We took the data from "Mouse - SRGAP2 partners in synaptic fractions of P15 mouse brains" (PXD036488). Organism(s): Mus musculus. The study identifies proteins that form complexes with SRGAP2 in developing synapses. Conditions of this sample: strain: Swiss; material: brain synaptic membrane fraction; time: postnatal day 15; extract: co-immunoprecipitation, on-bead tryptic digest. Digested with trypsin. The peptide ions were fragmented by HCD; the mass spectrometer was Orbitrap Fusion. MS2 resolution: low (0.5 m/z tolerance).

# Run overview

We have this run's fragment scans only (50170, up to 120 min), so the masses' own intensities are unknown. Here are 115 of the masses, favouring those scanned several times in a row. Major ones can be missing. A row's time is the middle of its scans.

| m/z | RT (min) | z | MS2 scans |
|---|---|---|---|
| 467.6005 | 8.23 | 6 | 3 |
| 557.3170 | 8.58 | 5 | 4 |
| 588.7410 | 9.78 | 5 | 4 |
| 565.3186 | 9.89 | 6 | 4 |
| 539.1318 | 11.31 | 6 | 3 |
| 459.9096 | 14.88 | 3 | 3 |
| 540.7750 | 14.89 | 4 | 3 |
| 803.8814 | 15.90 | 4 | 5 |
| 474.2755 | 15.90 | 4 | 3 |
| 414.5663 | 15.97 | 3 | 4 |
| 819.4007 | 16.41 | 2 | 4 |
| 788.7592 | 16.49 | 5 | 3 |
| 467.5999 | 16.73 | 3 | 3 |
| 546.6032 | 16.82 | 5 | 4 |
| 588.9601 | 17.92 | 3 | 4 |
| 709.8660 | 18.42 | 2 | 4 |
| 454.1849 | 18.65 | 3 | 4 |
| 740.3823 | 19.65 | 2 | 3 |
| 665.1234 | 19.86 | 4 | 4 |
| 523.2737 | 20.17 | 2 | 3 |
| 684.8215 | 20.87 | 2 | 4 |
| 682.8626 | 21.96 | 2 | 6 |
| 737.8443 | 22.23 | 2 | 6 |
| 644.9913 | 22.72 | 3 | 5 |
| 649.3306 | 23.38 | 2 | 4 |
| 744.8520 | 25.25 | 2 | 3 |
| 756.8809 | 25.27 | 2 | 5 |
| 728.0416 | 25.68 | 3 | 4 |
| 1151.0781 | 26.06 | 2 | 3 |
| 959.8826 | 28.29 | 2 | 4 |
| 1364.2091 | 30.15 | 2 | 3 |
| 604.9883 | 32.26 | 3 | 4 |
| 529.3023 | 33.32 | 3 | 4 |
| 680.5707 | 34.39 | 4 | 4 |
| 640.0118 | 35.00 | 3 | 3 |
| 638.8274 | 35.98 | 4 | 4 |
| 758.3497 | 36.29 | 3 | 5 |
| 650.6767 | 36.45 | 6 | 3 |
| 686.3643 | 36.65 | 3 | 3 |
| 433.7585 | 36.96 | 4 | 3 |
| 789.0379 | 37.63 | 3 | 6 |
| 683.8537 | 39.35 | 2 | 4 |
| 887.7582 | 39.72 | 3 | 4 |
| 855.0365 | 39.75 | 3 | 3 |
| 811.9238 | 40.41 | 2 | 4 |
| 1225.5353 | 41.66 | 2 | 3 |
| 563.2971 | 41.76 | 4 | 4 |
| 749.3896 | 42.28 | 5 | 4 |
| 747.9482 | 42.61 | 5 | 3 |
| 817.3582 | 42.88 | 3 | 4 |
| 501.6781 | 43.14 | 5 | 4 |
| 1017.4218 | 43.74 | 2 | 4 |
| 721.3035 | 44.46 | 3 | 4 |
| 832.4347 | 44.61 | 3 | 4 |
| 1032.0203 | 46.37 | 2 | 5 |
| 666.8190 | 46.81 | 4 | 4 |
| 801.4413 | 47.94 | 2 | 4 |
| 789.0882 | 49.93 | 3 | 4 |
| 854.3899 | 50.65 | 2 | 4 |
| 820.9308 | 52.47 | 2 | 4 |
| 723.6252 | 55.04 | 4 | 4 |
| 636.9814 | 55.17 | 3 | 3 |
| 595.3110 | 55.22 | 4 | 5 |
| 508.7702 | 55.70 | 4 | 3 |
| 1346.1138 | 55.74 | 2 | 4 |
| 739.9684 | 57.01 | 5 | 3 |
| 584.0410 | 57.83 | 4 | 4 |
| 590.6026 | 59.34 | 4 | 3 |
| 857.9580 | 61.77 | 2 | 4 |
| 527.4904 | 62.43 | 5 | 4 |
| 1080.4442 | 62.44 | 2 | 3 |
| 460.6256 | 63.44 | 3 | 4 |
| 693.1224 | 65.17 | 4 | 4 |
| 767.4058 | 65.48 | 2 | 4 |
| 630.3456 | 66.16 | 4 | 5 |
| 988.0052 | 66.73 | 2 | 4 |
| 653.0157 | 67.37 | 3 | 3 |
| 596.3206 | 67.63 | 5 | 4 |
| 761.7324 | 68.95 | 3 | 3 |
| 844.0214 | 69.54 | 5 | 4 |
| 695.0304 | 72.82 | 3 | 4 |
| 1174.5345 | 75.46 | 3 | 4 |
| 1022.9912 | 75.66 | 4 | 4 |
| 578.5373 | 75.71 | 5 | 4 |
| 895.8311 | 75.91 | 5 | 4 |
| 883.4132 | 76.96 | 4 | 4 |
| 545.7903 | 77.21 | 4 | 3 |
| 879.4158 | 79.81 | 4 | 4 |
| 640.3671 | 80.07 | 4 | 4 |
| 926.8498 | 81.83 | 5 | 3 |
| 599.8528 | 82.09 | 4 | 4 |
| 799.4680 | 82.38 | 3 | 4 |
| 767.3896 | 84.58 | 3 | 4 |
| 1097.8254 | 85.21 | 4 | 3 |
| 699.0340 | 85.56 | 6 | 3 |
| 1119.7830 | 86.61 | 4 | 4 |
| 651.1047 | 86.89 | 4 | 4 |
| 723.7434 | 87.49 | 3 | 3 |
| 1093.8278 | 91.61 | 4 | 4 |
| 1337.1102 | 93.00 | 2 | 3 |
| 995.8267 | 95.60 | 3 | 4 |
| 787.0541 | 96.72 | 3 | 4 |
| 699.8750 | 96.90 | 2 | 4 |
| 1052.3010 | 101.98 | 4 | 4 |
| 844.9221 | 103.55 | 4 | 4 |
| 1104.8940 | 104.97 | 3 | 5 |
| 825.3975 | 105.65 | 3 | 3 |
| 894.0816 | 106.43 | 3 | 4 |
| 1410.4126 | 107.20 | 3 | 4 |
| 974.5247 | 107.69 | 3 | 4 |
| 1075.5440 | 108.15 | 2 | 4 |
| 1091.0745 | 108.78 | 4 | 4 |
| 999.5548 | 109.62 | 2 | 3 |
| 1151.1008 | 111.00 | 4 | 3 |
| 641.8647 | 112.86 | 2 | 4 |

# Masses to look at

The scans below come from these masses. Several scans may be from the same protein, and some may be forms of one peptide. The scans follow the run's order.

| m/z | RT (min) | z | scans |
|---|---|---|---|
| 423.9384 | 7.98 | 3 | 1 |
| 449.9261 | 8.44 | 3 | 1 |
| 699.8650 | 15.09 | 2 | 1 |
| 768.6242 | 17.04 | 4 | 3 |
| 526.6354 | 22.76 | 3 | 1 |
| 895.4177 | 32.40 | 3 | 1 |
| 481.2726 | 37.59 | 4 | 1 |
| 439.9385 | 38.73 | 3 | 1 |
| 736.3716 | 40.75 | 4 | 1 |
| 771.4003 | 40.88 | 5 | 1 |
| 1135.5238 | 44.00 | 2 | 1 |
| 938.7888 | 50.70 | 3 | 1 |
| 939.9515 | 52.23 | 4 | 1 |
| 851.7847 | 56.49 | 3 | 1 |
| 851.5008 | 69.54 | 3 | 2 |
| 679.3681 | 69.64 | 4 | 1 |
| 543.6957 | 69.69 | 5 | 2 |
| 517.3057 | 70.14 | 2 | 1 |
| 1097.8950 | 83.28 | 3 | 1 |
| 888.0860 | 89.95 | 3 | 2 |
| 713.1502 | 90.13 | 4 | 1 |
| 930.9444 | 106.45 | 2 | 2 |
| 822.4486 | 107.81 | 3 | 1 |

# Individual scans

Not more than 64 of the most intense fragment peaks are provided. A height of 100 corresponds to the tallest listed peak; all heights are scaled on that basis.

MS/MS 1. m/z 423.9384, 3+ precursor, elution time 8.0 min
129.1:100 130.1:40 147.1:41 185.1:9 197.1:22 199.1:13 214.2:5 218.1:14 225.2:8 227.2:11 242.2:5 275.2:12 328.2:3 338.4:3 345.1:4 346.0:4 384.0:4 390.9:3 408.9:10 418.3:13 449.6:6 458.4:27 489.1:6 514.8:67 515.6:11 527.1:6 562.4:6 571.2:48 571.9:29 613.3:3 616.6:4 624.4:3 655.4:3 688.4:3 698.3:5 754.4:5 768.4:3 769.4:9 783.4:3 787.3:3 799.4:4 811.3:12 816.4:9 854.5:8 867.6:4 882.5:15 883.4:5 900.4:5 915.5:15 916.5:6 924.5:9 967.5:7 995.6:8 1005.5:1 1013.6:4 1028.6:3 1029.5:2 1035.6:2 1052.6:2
Ions assigned: 129.1: y1-H2O, 147.1: y1, 214.2: a2, 218.1: y2, 225.2: b2-NH3, 242.2: b2, 275.2: y3, 408.9: y8²⁺, 418.3: parent-H2O³⁺, 458.4: y9²⁺, 514.8: y10²⁺, 571.2: y11²⁺, 688.4: y7, 816.4: y8, 915.5: y9, 916.5: y9+i, 995.6: b9, 1028.6: y10, 1029.5: y10+i, 1035.6: b10-NH3, 1052.6: b10
Sequences that fit: {"KLLVQRASVGAK": "99%"}

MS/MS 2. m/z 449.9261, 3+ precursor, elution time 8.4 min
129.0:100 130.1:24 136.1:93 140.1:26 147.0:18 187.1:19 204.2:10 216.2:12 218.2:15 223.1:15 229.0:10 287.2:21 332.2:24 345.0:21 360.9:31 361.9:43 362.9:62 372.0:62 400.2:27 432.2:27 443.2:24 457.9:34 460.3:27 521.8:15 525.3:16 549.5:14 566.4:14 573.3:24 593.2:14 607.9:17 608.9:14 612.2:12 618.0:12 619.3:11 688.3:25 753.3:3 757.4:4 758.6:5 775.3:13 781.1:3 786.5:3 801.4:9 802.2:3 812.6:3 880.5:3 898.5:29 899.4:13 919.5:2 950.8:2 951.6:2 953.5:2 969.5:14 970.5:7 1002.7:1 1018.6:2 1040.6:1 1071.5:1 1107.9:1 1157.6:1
Ions assigned: 129.0: y1-H2O, 136.1: imm(Y), 147.0: y1, 187.1: y2-NH3, 204.2: y2, 223.1: a2, 287.2: y5²⁺, 332.2: y3, 345.0: y6²⁺, 432.2: b4-H2O, 443.2: y4-NH3, 460.3: y4, 549.5: y10²⁺, 573.3: y5, 688.3: y6, 757.4: b7-H2O, 775.3: b7, 801.4: y7, 802.2: y7+i, 880.5: y8-H2O, 898.5: y8, 899.4: y8+i, 969.5: y9, 970.5: y9+i
Sequences that fit: {"YSKAPLDIQKGK": "99%"}

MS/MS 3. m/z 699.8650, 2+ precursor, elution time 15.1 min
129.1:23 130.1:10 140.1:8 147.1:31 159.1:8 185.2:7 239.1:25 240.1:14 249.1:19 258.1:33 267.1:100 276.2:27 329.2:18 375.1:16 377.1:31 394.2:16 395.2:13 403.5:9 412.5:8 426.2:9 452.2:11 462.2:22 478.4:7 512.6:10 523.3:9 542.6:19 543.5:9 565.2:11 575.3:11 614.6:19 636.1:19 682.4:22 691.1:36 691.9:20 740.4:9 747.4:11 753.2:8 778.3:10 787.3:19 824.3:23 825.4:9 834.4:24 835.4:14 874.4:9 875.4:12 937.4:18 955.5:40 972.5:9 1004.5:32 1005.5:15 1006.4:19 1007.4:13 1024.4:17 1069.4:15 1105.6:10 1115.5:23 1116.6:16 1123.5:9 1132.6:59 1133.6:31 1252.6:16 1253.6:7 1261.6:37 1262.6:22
Ions assigned: 129.1: y1-H2O, 147.1: y1, 239.1: a2, 249.1: b2-H2O, 258.1: y2-H2O, 267.1: b2, 276.2: y2, 375.1: y3, 377.1: b3-H2O or b7²⁺, 452.2: b4, 462.2: y4, 565.2: b5, 575.3: y5, 691.1: parent-H2O²⁺, 747.4: y7, 753.2: b7, 824.3: b8, 825.4: b8+i, 834.4: y8, 835.4: y8+i, 937.4: b9, 1004.5: y10, 1005.5: y10+i, 1006.4: b10-H2O, 1024.4: b10, 1105.6: b11-H2O, 1115.5: y11-NH3, 1116.6: y11-NH3+i, 1123.5: b11, 1132.6: y11, 1133.6: y11+i, 1252.6: b12, 1253.6: b12+i, 1261.6: y12, 1262.6: y12+i
Sequences that fit: {"HEQGLSTALSVEK": "99%"}

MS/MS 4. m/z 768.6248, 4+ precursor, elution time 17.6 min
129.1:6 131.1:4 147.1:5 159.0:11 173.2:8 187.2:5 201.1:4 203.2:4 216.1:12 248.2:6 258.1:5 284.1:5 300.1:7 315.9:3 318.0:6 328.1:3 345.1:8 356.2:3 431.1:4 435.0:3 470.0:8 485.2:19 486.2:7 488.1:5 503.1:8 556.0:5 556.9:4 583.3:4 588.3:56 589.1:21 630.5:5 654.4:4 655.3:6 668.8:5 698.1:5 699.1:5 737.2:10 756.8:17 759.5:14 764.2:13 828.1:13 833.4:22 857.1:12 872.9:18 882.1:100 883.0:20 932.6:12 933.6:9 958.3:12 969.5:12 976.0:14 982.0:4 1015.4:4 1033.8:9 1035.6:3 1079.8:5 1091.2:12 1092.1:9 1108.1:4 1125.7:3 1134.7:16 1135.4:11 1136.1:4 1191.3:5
Ions assigned: 129.1: y1-H2O, 131.1: a2, 147.1: y1, 159.0: b2, 248.2: y2, 356.2: b4-H2O, 485.2: b5-H2O or y9²⁺, 503.1: b5, 588.3: y17³⁺, 654.4: y12²⁺, 698.1: y13²⁺, 756.8: y22³⁺, 764.2: parent-H2O⁴⁺, 828.1: y24³⁺, 833.4: y16²⁺, 872.9: y17-H2O²⁺, 882.1: y17²⁺, 932.6: y18²⁺, 969.5: y9, 976.0: y19²⁺ or b29³⁺, 1033.8: y20²⁺, 1091.2: y21²⁺, 1134.7: y22²⁺, 1191.3: y23²⁺
Sequences that fit: {"SASQESTLSDDSTPPSSSPKIPGGPRQETK": "99%"}

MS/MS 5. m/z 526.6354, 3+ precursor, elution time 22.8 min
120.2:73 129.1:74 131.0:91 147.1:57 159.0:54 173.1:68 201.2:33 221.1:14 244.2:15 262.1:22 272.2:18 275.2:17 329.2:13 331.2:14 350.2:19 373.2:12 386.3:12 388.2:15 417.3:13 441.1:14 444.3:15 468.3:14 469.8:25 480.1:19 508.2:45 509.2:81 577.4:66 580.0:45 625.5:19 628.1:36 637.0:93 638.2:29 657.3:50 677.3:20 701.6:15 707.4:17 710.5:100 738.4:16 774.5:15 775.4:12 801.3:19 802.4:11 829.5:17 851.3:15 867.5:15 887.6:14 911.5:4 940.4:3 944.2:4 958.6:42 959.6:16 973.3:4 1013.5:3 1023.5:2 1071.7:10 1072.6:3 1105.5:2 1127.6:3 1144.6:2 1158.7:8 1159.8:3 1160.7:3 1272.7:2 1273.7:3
Ions assigned: 120.2: imm(F), 129.1: y1-H2O, 131.0: a2, 147.1: y1, 159.0: b2, 388.2: y3, 444.3: y7²⁺, 480.1: y8²⁺, 580.0: y10²⁺, 637.0: y11²⁺, 701.6: y12-H2O²⁺, 707.4: b13-H2O²⁺, 710.5: y12²⁺, 774.5: y6, 887.6: y7, 940.4: y8-H2O, 958.6: y8, 959.6: y8+i, 1071.7: y9, 1072.6: y9+i, 1158.7: y10, 1159.8: y10+i, 1272.7: y11
Sequences that fit: {"SAFNSIAIEKEKLK": "99%"}

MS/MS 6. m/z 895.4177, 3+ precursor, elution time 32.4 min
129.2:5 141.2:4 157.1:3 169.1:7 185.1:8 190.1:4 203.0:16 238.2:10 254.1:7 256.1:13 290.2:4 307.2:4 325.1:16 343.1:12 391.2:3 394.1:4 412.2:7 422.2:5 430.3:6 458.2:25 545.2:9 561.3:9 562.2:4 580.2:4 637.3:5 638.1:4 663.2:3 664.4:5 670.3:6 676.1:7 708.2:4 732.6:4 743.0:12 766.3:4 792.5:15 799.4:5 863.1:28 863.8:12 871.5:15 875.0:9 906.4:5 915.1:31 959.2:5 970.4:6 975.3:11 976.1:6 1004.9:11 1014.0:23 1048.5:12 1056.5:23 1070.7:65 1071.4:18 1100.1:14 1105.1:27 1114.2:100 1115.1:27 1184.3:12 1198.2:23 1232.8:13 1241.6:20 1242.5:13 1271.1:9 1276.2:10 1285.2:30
Ions assigned: 185.1: y2-H2O, 203.0: y2, 290.2: y3, 343.1: y4-H2O, 458.2: y5, 545.2: y6, 792.5: b16²⁺, 871.5: b18²⁺, 915.1: b19²⁺, 975.3: b11, 976.1: b11+i, 1014.0: b21²⁺, 1056.5: y21²⁺, 1070.7: b22²⁺, 1105.1: b23-H2O²⁺, 1114.2: b23²⁺, 1198.2: b25²⁺, 1232.8: b26-H2O²⁺, 1241.6: b26²⁺, 1276.2: b27-H2O²⁺, 1285.2: b27²⁺
Sequences that fit: {"GGGSRTGSLSDYSRSDASSPTISPASSP": "90%"}

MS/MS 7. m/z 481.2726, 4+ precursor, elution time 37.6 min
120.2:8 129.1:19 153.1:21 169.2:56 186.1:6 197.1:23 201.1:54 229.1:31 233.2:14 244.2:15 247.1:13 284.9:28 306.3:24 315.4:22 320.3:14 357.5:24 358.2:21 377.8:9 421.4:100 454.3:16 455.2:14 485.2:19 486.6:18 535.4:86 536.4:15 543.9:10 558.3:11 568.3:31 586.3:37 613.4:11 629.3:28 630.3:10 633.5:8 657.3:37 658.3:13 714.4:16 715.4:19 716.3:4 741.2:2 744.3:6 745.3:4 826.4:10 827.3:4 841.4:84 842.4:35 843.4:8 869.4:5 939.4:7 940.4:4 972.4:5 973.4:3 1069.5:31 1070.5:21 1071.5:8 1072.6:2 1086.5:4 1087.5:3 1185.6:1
Ions assigned: 244.2: b2, 315.4: y5²⁺, 357.5: y9³⁺, 377.8: b7²⁺, 421.4: y7²⁺, 485.2: b4, 486.6: y8²⁺, 535.4: y9²⁺, 568.3: b5-H2O, 586.3: b5, 629.3: y5, 630.3: y5+i, 633.5: y11²⁺, 657.3: b6, 658.3: b6+i, 744.3: y6, 745.3: y6+i, 841.4: y7, 842.4: y7+i, 972.4: y8, 973.4: y8+i, 1069.5: y9, 1070.5: y9+i
Sequences that fit: {"SRLQTAPVPMPDLKNVR": "99%"}

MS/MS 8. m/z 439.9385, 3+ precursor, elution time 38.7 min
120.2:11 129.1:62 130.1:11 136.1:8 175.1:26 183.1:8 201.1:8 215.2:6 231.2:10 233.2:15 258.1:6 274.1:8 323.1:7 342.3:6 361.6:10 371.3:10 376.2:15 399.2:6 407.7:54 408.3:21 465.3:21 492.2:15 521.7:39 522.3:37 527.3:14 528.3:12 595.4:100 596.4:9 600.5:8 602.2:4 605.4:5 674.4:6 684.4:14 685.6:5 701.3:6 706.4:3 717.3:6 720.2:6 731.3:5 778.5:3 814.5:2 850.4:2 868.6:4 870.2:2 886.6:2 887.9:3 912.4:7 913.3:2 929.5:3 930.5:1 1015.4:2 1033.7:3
Ions assigned: 120.2: imm(F), 175.1: y1, 258.1: b2-H2O, 323.1: y5²⁺, 371.3: b3-H2O, 407.7: y7²⁺, 465.3: y8²⁺, 521.7: y9²⁺, 527.3: y4-H2O, 595.4: y10²⁺, 674.4: b6, 684.4: y6-NH3, 701.3: y6, 814.5: y7, 929.5: y8, 930.5: y8+i
Sequences that fit: {"KFLDLGVTLRR": "99%"}

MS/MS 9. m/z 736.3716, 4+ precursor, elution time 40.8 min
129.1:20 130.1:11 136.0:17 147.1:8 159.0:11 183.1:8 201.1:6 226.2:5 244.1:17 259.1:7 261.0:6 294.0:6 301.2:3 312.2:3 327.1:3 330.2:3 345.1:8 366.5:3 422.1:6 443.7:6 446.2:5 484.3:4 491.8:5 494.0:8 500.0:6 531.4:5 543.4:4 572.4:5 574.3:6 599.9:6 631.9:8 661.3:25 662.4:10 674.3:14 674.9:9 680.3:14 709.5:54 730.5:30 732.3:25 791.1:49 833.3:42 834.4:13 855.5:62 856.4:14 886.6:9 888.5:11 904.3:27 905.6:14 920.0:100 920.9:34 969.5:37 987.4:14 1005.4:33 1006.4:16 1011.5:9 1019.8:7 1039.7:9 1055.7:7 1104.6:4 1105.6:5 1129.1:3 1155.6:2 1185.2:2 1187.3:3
Ions assigned: 129.1: y1-H2O, 136.0: imm(Y), 147.1: y1, 183.1: b2-NH3, 201.1: b4²⁺, 244.1: y2, 327.1: y3-H2O, 345.1: y3, 446.2: y4, 574.3: y5, 661.3: y6, 662.4: y6+i, 709.5: b13²⁺, 732.3: y7, 791.1: b14²⁺, 833.3: y8, 834.4: y8+i, 855.5: b15²⁺, 904.3: y9, 920.0: b16²⁺, 969.5: b17²⁺, 987.4: y10-H2O, 1005.4: y10, 1006.4: y10+i, 1055.7: b19²⁺, 1104.6: y11, 1185.2: b22²⁺
Sequences that fit: {"KANSFQQVRSDGVYEEVTATASQTTPK": "90%"}

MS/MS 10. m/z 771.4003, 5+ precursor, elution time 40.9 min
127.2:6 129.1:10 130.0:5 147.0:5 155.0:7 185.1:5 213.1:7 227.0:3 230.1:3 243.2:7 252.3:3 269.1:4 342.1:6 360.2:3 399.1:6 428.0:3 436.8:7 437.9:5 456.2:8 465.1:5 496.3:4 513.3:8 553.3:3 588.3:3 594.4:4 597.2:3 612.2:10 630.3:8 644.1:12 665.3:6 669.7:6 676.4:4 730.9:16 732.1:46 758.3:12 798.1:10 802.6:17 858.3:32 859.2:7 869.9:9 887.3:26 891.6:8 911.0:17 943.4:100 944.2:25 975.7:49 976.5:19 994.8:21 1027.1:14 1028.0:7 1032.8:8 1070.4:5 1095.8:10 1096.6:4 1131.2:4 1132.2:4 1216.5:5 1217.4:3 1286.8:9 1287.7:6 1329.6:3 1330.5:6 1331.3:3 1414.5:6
Ions assigned: 129.1: b2, 147.0: y1, 230.1: y2-H2O, 342.1: b5-H2O, 360.2: b5, 399.1: b6-H2O, 456.2: b7-H2O, 513.3: b8-H2O, 612.2: b9-H2O, 630.3: b9, 730.9: y20³⁺, 758.3: b10, 858.3: y24³⁺, 887.3: y25³⁺, 891.6: y16²⁺, 911.0: y26³⁺, 943.4: y27³⁺, 975.7: y28³⁺, 994.8: y29³⁺, 1032.8: y30³⁺, 1095.8: y20²⁺, 1131.2: y21²⁺, 1286.8: y24²⁺, 1414.5: y27²⁺
Sequences that fit: {"AGSGSGGGVQNGPPASPTLAHEAAPLPSGRPRPTTNLFTK": "90%"}

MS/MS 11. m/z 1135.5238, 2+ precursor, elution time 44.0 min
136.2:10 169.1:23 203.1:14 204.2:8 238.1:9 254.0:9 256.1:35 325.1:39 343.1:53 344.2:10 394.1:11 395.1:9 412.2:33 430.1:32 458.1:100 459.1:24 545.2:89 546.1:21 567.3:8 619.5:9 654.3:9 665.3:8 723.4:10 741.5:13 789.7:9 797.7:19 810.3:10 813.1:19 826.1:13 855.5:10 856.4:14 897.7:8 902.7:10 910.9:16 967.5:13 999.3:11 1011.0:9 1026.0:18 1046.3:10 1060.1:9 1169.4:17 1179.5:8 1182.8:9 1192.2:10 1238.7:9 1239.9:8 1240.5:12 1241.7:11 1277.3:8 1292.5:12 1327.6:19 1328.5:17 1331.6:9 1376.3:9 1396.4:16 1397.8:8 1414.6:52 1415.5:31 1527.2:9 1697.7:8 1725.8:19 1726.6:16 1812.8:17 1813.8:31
Relative to scan 6, this peptide measures about 414.20 Da lighter. Recurring here: scan 6's y2, y5 and y6.
Ions assigned: 136.2: imm(Y), 203.1: y2, 458.1: y5, 459.1: y5+i, 545.2: y6, 546.1: y6+i, 855.5: y17²⁺, 856.4: y9, 967.5: b9, 1169.4: b11, 1240.5: b12, 1241.7: b12+i, 1327.6: b13, 1328.5: b13+i, 1414.6: b14, 1415.5: b14+i, 1697.7: a17, 1725.8: b17, 1726.6: b17+i, 1812.8: b18
Sequences that fit: {"TGSLSDYSRSDASSPTISPASSP": "90%"}

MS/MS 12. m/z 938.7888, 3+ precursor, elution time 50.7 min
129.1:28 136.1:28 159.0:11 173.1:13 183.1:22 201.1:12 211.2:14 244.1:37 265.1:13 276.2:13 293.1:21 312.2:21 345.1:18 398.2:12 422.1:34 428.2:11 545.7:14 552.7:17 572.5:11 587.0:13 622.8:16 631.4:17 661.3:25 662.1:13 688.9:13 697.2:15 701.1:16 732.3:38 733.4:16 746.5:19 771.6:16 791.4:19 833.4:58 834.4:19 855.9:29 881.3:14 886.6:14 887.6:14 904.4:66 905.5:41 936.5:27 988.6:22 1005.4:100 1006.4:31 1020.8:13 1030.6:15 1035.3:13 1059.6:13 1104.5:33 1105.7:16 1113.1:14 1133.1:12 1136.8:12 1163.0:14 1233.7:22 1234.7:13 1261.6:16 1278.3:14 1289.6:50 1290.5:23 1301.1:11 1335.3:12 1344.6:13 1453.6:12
Against scan 9, the neutral mass is about 128.11 Da lighter. Recurring here: scan 9's y2, y3, y6, y7, y8, y9, y10 and y11. Moved by the same mass, divided by the ion's charge: scan 9's b15²⁺ to 791.4 (b14²⁺ here), b16²⁺ to 855.9 (b15²⁺ here).
Ions assigned: 129.1: y1-H2O, 136.1: imm(Y), 173.1: y3²⁺, 244.1: y2, 345.1: y3, 428.2: y4-H2O, 552.7: y11²⁺, 661.3: y6, 662.1: y6+i, 732.3: y7, 733.4: y7+i, 791.4: b14²⁺, 833.4: y8, 834.4: y8+i, 855.9: b15²⁺, 904.4: y9, 1005.4: y10, 1006.4: y10+i, 1020.8: y19²⁺, 1104.5: y11, 1105.7: y11+i, 1233.7: y12, 1234.7: y12+i, 1261.6: a12, 1289.6: b12, 1290.5: b12+i, 1344.6: y13-H2O
Sequences that fit: {"ANSFQQVRSDGVYEEVTATASQTTPK": "90%"}

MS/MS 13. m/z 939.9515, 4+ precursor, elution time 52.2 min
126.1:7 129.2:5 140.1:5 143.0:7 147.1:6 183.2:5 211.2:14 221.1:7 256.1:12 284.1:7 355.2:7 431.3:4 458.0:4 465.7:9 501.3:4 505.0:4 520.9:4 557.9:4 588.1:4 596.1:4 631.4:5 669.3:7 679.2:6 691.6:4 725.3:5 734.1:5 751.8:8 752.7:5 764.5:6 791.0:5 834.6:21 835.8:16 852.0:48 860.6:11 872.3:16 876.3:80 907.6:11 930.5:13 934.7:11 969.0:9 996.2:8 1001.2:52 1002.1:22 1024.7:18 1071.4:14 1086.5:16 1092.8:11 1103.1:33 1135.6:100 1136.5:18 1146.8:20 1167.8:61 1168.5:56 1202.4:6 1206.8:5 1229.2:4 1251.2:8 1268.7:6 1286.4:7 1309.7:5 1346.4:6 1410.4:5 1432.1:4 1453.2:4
Ions assigned: 143.0: b2, 147.1: y1, 256.1: b3, 284.1: y2, 355.2: y3, 465.7: y9²⁺, 501.3: y10²⁺, 557.9: y11²⁺, 631.4: y12²⁺, 669.3: y7, 852.0: y17²⁺, 930.5: y9, 1001.2: y10, 1002.1: y10+i, 1103.1: y30³⁺ or y31-H3PO4³⁺, 1135.6: y31³⁺, 1167.8: y32³⁺, 1410.4: y26²⁺
Sequences that fit: {"AAIPPPVYEEPDRPRS(ph)PTGPSNSFLANM(ox)GGTVAHK": "30%", "AAIPPPVY(ph)EEPDRPRSPTGPSNSFLANM(ox)GGTVAHK": "5%"}

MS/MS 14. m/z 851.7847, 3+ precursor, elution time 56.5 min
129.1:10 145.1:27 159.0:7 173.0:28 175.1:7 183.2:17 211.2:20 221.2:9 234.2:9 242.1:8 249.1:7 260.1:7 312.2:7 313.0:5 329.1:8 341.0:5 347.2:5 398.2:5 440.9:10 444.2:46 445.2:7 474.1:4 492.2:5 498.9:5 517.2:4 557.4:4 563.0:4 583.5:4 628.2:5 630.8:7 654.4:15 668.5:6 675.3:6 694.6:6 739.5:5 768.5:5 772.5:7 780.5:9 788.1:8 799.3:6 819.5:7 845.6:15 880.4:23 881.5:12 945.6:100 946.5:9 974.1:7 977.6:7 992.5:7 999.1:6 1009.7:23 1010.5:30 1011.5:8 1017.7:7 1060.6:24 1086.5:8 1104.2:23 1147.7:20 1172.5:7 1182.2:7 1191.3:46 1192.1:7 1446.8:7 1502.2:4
Ions assigned: 129.1: y1-H2O, 145.1: a2, 173.0: b2, 234.2: y2, 242.1: b3-H2O, 260.1: b3, 347.2: y3, 440.9: y8²⁺, 444.2: y4, 445.2: y4+i, 517.2: b6-H2O, 557.4: y5, 654.4: y6, 880.4: y8, 881.5: y8+i, 945.6: y17²⁺, 992.5: y9-NH3, 999.1: b19²⁺, 1010.5: y18²⁺, 1060.6: y19²⁺, 1104.2: y20²⁺ or b21²⁺, 1147.7: y21²⁺, 1172.5: b12-H2O, 1182.2: y22-H2O²⁺, 1191.3: y22²⁺
Sequences that fit: {"TASSSTEPSVSRQLLEPEPIPLSK": "99%"}

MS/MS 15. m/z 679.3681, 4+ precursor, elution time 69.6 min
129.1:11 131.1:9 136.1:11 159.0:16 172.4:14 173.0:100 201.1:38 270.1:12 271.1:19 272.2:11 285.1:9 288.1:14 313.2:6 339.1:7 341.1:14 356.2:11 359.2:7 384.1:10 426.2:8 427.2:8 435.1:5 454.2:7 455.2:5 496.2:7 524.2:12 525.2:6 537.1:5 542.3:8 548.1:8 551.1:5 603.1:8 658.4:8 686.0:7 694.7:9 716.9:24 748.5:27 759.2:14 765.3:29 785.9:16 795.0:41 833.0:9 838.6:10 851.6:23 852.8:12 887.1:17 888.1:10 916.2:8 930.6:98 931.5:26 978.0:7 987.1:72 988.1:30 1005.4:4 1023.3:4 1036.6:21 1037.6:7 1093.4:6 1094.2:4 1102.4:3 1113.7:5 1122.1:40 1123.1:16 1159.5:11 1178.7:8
Ions assigned: 129.1: y1-H2O, 136.1: imm(Y), 173.0: a2, 201.1: b2, 270.1: b3-H2O, 288.1: b3, 341.1: b4-H2O, 359.2: b4, 454.2: b5-H2O, 658.4: y18³⁺, 748.5: y21³⁺ or y6-NH3, 759.2: y13²⁺, 765.3: y6, 795.0: y14²⁺, 851.6: y15²⁺, 887.1: y16²⁺, 930.6: y17²⁺, 978.0: y18-H2O²⁺, 987.1: y18²⁺, 1036.6: y19²⁺, 1102.4: y9, 1122.1: y21²⁺, 1178.7: y22²⁺
Sequences that fit: {"SLSALGNVISALAEGTKTHVPYRDSK": "99%"}

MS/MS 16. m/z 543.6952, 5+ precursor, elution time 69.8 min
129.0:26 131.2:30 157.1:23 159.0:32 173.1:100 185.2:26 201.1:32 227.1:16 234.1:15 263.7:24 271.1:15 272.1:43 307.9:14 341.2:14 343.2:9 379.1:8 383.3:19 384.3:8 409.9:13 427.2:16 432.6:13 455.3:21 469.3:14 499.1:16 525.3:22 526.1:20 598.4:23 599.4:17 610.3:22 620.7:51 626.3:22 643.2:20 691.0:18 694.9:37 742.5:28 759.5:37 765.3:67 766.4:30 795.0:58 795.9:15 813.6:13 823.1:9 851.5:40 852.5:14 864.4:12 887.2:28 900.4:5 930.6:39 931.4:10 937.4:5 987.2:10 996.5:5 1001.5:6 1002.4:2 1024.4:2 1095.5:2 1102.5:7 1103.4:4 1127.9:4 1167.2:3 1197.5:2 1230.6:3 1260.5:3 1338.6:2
Same neutral mass as scan 15, in a different charge state and at about the same time. The peaks in common include scan 15's y6, y9, y13²⁺, y14²⁺, y15²⁺, y16²⁺, y17²⁺ and y18²⁺.
Ions assigned: 129.0: y1-H2O, 173.1: a2, 201.1: b2, 234.1: y2, 341.2: b4-H2O, 383.3: y6²⁺, 432.6: y7²⁺, 620.7: y17³⁺, 626.3: b7-NH3, 643.2: b7, 694.9: y12²⁺, 742.5: b8, 759.5: y13²⁺, 765.3: y6, 766.4: y6+i, 795.0: y14²⁺, 851.5: y15²⁺, 864.4: y7, 887.2: y16²⁺, 930.6: y17²⁺, 987.2: y18²⁺, 996.5: b11-NH3, 1001.5: y8, 1002.4: y8+i, 1024.4: b21²⁺, 1102.5: y9, 1103.4: y9+i, 1197.5: b13, 1230.6: y10
Sequences that fit: {"SLSALGNVISALAEGTKTHVPYRDSK": "99%"}

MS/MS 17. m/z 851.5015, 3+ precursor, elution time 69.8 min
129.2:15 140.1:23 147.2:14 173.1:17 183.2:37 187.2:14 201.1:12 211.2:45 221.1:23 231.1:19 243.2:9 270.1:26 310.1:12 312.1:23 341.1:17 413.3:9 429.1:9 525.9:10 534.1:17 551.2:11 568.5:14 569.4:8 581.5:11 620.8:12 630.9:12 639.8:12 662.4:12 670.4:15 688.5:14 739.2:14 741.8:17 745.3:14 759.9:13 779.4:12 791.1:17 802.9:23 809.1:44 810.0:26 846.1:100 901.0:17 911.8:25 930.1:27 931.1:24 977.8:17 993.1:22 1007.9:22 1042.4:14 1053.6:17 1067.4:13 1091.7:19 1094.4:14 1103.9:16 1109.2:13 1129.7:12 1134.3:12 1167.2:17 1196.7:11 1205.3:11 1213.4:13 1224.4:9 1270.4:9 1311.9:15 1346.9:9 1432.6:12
Ions assigned: none made
Sequences that fit: no reliable match

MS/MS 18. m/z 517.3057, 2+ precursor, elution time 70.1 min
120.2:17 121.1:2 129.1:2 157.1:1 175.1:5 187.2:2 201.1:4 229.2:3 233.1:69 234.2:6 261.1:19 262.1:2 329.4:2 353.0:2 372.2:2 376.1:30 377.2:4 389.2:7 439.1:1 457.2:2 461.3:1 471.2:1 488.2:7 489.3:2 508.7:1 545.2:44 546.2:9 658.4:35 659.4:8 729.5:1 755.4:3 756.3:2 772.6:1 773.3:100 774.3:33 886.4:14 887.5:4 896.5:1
Ions assigned: 157.1: y1-H2O, 175.1: y1, 233.1: a2, 261.1: b2, 372.2: y3-NH3, 376.1: b3, 377.2: b3+i, 389.2: y3, 488.2: y4, 545.2: y5, 658.4: y6, 659.4: y6+i, 755.4: y7-H2O, 773.3: y7, 774.3: y7+i, 886.4: y8, 887.5: y8+i
Sequences that fit: {"FLDLGVTLR": "99%"}

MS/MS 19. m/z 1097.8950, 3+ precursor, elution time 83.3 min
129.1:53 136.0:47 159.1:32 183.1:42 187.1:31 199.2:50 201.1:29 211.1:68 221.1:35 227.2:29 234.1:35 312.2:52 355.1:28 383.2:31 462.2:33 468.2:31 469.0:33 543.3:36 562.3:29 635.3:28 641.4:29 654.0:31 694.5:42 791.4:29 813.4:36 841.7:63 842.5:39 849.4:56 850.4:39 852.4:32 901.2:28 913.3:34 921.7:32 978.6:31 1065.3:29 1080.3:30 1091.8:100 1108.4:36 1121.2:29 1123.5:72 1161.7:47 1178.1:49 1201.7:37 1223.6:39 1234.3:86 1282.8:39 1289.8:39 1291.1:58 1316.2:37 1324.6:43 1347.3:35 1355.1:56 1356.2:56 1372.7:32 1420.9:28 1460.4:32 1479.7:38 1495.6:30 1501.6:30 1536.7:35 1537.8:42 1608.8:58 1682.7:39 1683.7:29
Ions assigned: 129.1: y1-H2O, 199.2: a2, 227.2: b2, 234.1: y2, 355.1: b3, 462.2: y4, 841.7: y15²⁺, 849.4: y8, 850.4: y8+i, 1108.4: y10, 1223.6: y11, 1234.3: y22²⁺, 1291.1: y23²⁺, 1324.6: y12, 1355.1: y24²⁺, 1537.8: b13, 1608.8: b14, 1682.7: y15, 1683.7: y15+i
Sequences that fit: {"LLQNLEILQRTQSAPNFTDMQANCVDISK via the M+1 peak": "90%", "LLQNLEILQRTQSAPN(deam)FTDMQANCVDISK": "5%"}

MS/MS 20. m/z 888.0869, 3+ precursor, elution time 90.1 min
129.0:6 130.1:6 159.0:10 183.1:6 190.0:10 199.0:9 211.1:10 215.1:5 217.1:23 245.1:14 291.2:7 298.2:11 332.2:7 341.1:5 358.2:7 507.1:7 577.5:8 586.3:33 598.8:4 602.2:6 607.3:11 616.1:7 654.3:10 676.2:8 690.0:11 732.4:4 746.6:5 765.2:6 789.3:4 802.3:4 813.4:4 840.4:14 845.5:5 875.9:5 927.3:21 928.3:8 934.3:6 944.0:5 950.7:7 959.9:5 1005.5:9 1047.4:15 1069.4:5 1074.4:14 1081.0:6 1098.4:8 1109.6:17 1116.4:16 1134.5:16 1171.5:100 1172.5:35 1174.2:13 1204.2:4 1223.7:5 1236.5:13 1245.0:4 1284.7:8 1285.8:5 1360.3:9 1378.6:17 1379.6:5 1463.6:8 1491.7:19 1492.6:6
Ions assigned: 129.0: y1-H2O, 159.0: imm(W), 199.0: b2-H2O, 217.1: b2, 291.2: y3, 298.2: b3-H2O, 507.1: y5, 586.3: y10²⁺, 607.3: b13-H2O²⁺, 616.1: b13²⁺, 654.3: y6, 690.0: b14²⁺, 802.3: b8, 840.4: y7, 927.3: y8, 928.3: y8+i, 1047.4: b11, 1069.4: b20-H2O²⁺, 1074.4: y9, 1081.0: y20²⁺, 1109.6: y21²⁺, 1116.4: b12-H2O, 1134.5: b12, 1171.5: y10, 1172.5: y10+i, 1174.2: y22²⁺, 1223.7: y23²⁺, 1284.7: y11, 1285.8: y11+i, 1378.6: b14, 1379.6: b14+i, 1491.7: b15, 1492.6: b15+i
Sequences that fit: {"ESVEGSGRTGSSPFLPFSWFTDSGK": "99%"}

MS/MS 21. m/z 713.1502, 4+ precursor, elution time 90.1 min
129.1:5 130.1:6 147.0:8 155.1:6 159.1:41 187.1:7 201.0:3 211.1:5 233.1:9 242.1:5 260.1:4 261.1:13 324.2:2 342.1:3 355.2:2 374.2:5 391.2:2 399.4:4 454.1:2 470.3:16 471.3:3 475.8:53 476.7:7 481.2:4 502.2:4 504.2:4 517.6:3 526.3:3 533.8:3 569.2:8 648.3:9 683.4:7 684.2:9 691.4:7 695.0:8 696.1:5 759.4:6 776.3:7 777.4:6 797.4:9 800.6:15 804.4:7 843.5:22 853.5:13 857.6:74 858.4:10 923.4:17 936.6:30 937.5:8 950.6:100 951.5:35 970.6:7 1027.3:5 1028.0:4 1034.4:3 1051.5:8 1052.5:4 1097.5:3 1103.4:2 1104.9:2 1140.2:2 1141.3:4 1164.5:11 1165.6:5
Ions assigned: 129.1: y1-H2O, 147.0: y1, 159.1: imm(W), 187.1: y3²⁺, 201.0: a2, 211.1: b2-H2O, 242.1: y2-H2O, 260.1: y2, 470.3: y4, 471.3: y4+i, 475.8: y9²⁺, 481.2: b4-H2O, 683.4: y6, 684.2: b6, 797.4: b7, 800.6: b15²⁺, 853.5: y8, 857.6: b16²⁺, 950.6: y9 or b17²⁺, 970.6: y18²⁺, 1141.3: b21²⁺
Sequences that fit: {"DLNRGQIIGEGRSGFLWPGLNVPLIK": "99%"}

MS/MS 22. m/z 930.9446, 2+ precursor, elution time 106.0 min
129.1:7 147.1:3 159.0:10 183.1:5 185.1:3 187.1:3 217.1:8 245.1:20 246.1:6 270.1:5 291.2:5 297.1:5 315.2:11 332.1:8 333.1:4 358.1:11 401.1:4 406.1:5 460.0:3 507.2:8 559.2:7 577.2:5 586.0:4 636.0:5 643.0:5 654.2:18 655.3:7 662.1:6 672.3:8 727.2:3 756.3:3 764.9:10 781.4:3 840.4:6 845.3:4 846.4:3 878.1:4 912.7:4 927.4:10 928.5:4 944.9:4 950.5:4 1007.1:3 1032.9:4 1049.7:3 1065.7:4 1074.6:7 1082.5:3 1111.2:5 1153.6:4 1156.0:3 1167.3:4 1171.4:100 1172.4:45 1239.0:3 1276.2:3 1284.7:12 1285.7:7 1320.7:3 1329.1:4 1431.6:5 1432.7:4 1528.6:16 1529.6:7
Compared with scan 20, the neutral mass is about 801.36 Da lighter. Recurring here: scan 20's y3, y5, y6, y7, y8, y9, y10 and y11. Moved by the same mass: scan 20's b14 to 577.2 (b6 here).
Ions assigned: 129.1: y1-H2O, 147.1: y1, 187.1: y2-NH3, 291.2: y3, 315.2: b4-H2O, 406.1: y4, 507.2: y5, 559.2: b6-H2O, 577.2: b6, 643.0: y11²⁺, 654.2: y6, 655.3: y6+i, 672.3: b7-H2O, 764.9: y13²⁺, 840.4: y7, 927.4: y8, 928.5: y8+i, 1074.6: y9, 1153.6: y10-H2O, 1171.4: y10, 1172.4: y10+i, 1284.7: y11, 1285.7: y11+i, 1431.6: y12, 1432.7: y12+i, 1528.6: y13, 1529.6: y13+i
Sequences that fit: {"TGSSPFLPFSWFTDSGK": "99%"}

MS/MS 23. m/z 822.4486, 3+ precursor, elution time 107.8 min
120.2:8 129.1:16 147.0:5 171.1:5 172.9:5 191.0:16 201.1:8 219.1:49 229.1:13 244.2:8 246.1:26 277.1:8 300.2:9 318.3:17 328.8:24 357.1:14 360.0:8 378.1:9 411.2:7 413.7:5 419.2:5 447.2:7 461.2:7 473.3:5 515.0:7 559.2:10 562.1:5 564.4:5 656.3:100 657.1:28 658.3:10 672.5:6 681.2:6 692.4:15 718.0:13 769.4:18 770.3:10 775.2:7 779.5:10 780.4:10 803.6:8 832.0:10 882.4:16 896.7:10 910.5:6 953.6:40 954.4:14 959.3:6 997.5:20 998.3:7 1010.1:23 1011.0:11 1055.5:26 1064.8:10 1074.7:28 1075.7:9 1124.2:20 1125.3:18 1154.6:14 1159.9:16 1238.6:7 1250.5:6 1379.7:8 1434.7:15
Ions assigned: 191.0: a2, 201.1: b2-H2O, 219.1: b2, 229.1: y2-NH3, 246.1: y2, 300.2: b3-H2O, 328.8: y6²⁺, 413.7: y11³⁺, 419.2: a4, 447.2: b4, 559.2: y5, 656.3: y6, 657.1: y6+i, 718.0: y13²⁺, 769.4: y7, 770.3: y7+i, 832.0: y15²⁺, 882.4: y8, 896.7: y16²⁺ or b16-H2O²⁺, 953.6: y17²⁺, 997.5: y9, 998.3: y9+i, 1010.1: y18²⁺, 1074.7: y19²⁺, 1124.2: y20²⁺, 1159.9: y21²⁺, 1238.6: y11, 1434.7: y13
Sequences that fit: {"FAVELNELDPVLKDLLPPTDAR": "99%"}

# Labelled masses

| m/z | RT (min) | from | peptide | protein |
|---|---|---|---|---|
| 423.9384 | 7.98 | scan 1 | KLLVQRASVGAK | U2af2 |
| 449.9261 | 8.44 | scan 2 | YSKAPLDIQKGK | Osbpl6 |
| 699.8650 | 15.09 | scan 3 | HEQGLSTALSVEK | Rbm17 |
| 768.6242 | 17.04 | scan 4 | SASQESTLSDDSTPPSSSPKIPGGPRQETK | Samd14 |
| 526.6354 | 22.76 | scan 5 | SAFNSIAIEKEKLK | Osbpl6 |
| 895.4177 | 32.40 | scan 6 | GGGSRTGSLSDYSRSDASSPTISPASSP | Klf13 |
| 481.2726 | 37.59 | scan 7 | SRLQTAPVPMPDLKNVR | Mapt |
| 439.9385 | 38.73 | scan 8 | KFLDLGVTLRR | Samd14 |
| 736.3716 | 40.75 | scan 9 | KANSFQQVRSDGVYEEVTATASQTTPK | Fcgr1 |
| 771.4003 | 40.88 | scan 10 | AGSGSGGGVQNGPPASPTLAHEAAPLPSGRPRPTTNLFTK | Mark4 |
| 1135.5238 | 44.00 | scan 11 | TGSLSDYSRSDASSPTISPASSP | Klf13 |
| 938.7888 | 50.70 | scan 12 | ANSFQQVRSDGVYEEVTATASQTTPK | Fcgr1 |
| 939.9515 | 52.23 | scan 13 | AAIPPPVYEEPDRPRS(ph)PTGPSNSFLANM(ox)GGTVAHK (only a guess) | Rbm17, if the peptide is right |
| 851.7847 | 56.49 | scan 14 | TASSSTEPSVSRQLLEPEPIPLSK | Osbpl6 |
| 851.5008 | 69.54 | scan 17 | no label | - |
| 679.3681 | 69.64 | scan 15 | SLSALGNVISALAEGTKTHVPYRDSK | Kif5c |
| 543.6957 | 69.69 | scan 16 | SLSALGNVISALAEGTKTHVPYRDSK | Kif5c |
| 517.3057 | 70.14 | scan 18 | FLDLGVTLR | Samd14 |
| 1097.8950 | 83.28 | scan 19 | LLQNLEILQRTQSAPNFTDMQANCVDISK via the M+1 peak | Osbpl6 |
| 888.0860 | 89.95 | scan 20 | ESVEGSGRTGSSPFLPFSWFTDSGK | Samd14 |
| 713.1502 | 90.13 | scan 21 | DLNRGQIIGEGRSGFLWPGLNVPLIK | Mrps5 |
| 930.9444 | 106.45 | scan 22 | TGSSPFLPFSWFTDSGK | Samd14 |
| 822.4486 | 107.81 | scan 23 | FAVELNELDPVLKDLLPPTDAR | Osbpl6 |

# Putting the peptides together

- Scans 2, 5, 14, 19 and 23: 5 peptides of Oxysterol-binding protein-related protein 6 (Osbpl6, Q8BXR9). These scans cover residues 42-65, 118-129, 278-306, 416-429 and 856-877 of its 959 residues.
- Scans 4, 8, 18, 20 and 22: 5 peptides of Sterile alpha motif domain-containing protein 14 (Samd14, Q8K070). These scans cover residues 191-201, 222-246 and 271-300 of its 417 residues.
- Scans 6 and 11: 2 peptides of Krueppel-like factor 13 (Klf13, Q9JJZ6). These scans cover residues 262-289 of its 289 residues.
- Scans 9 and 12: 2 peptides of High affinity immunoglobulin gamma Fc receptor I (Fcgr1, P26151). These scans cover residues 344-370 of its 404 residues.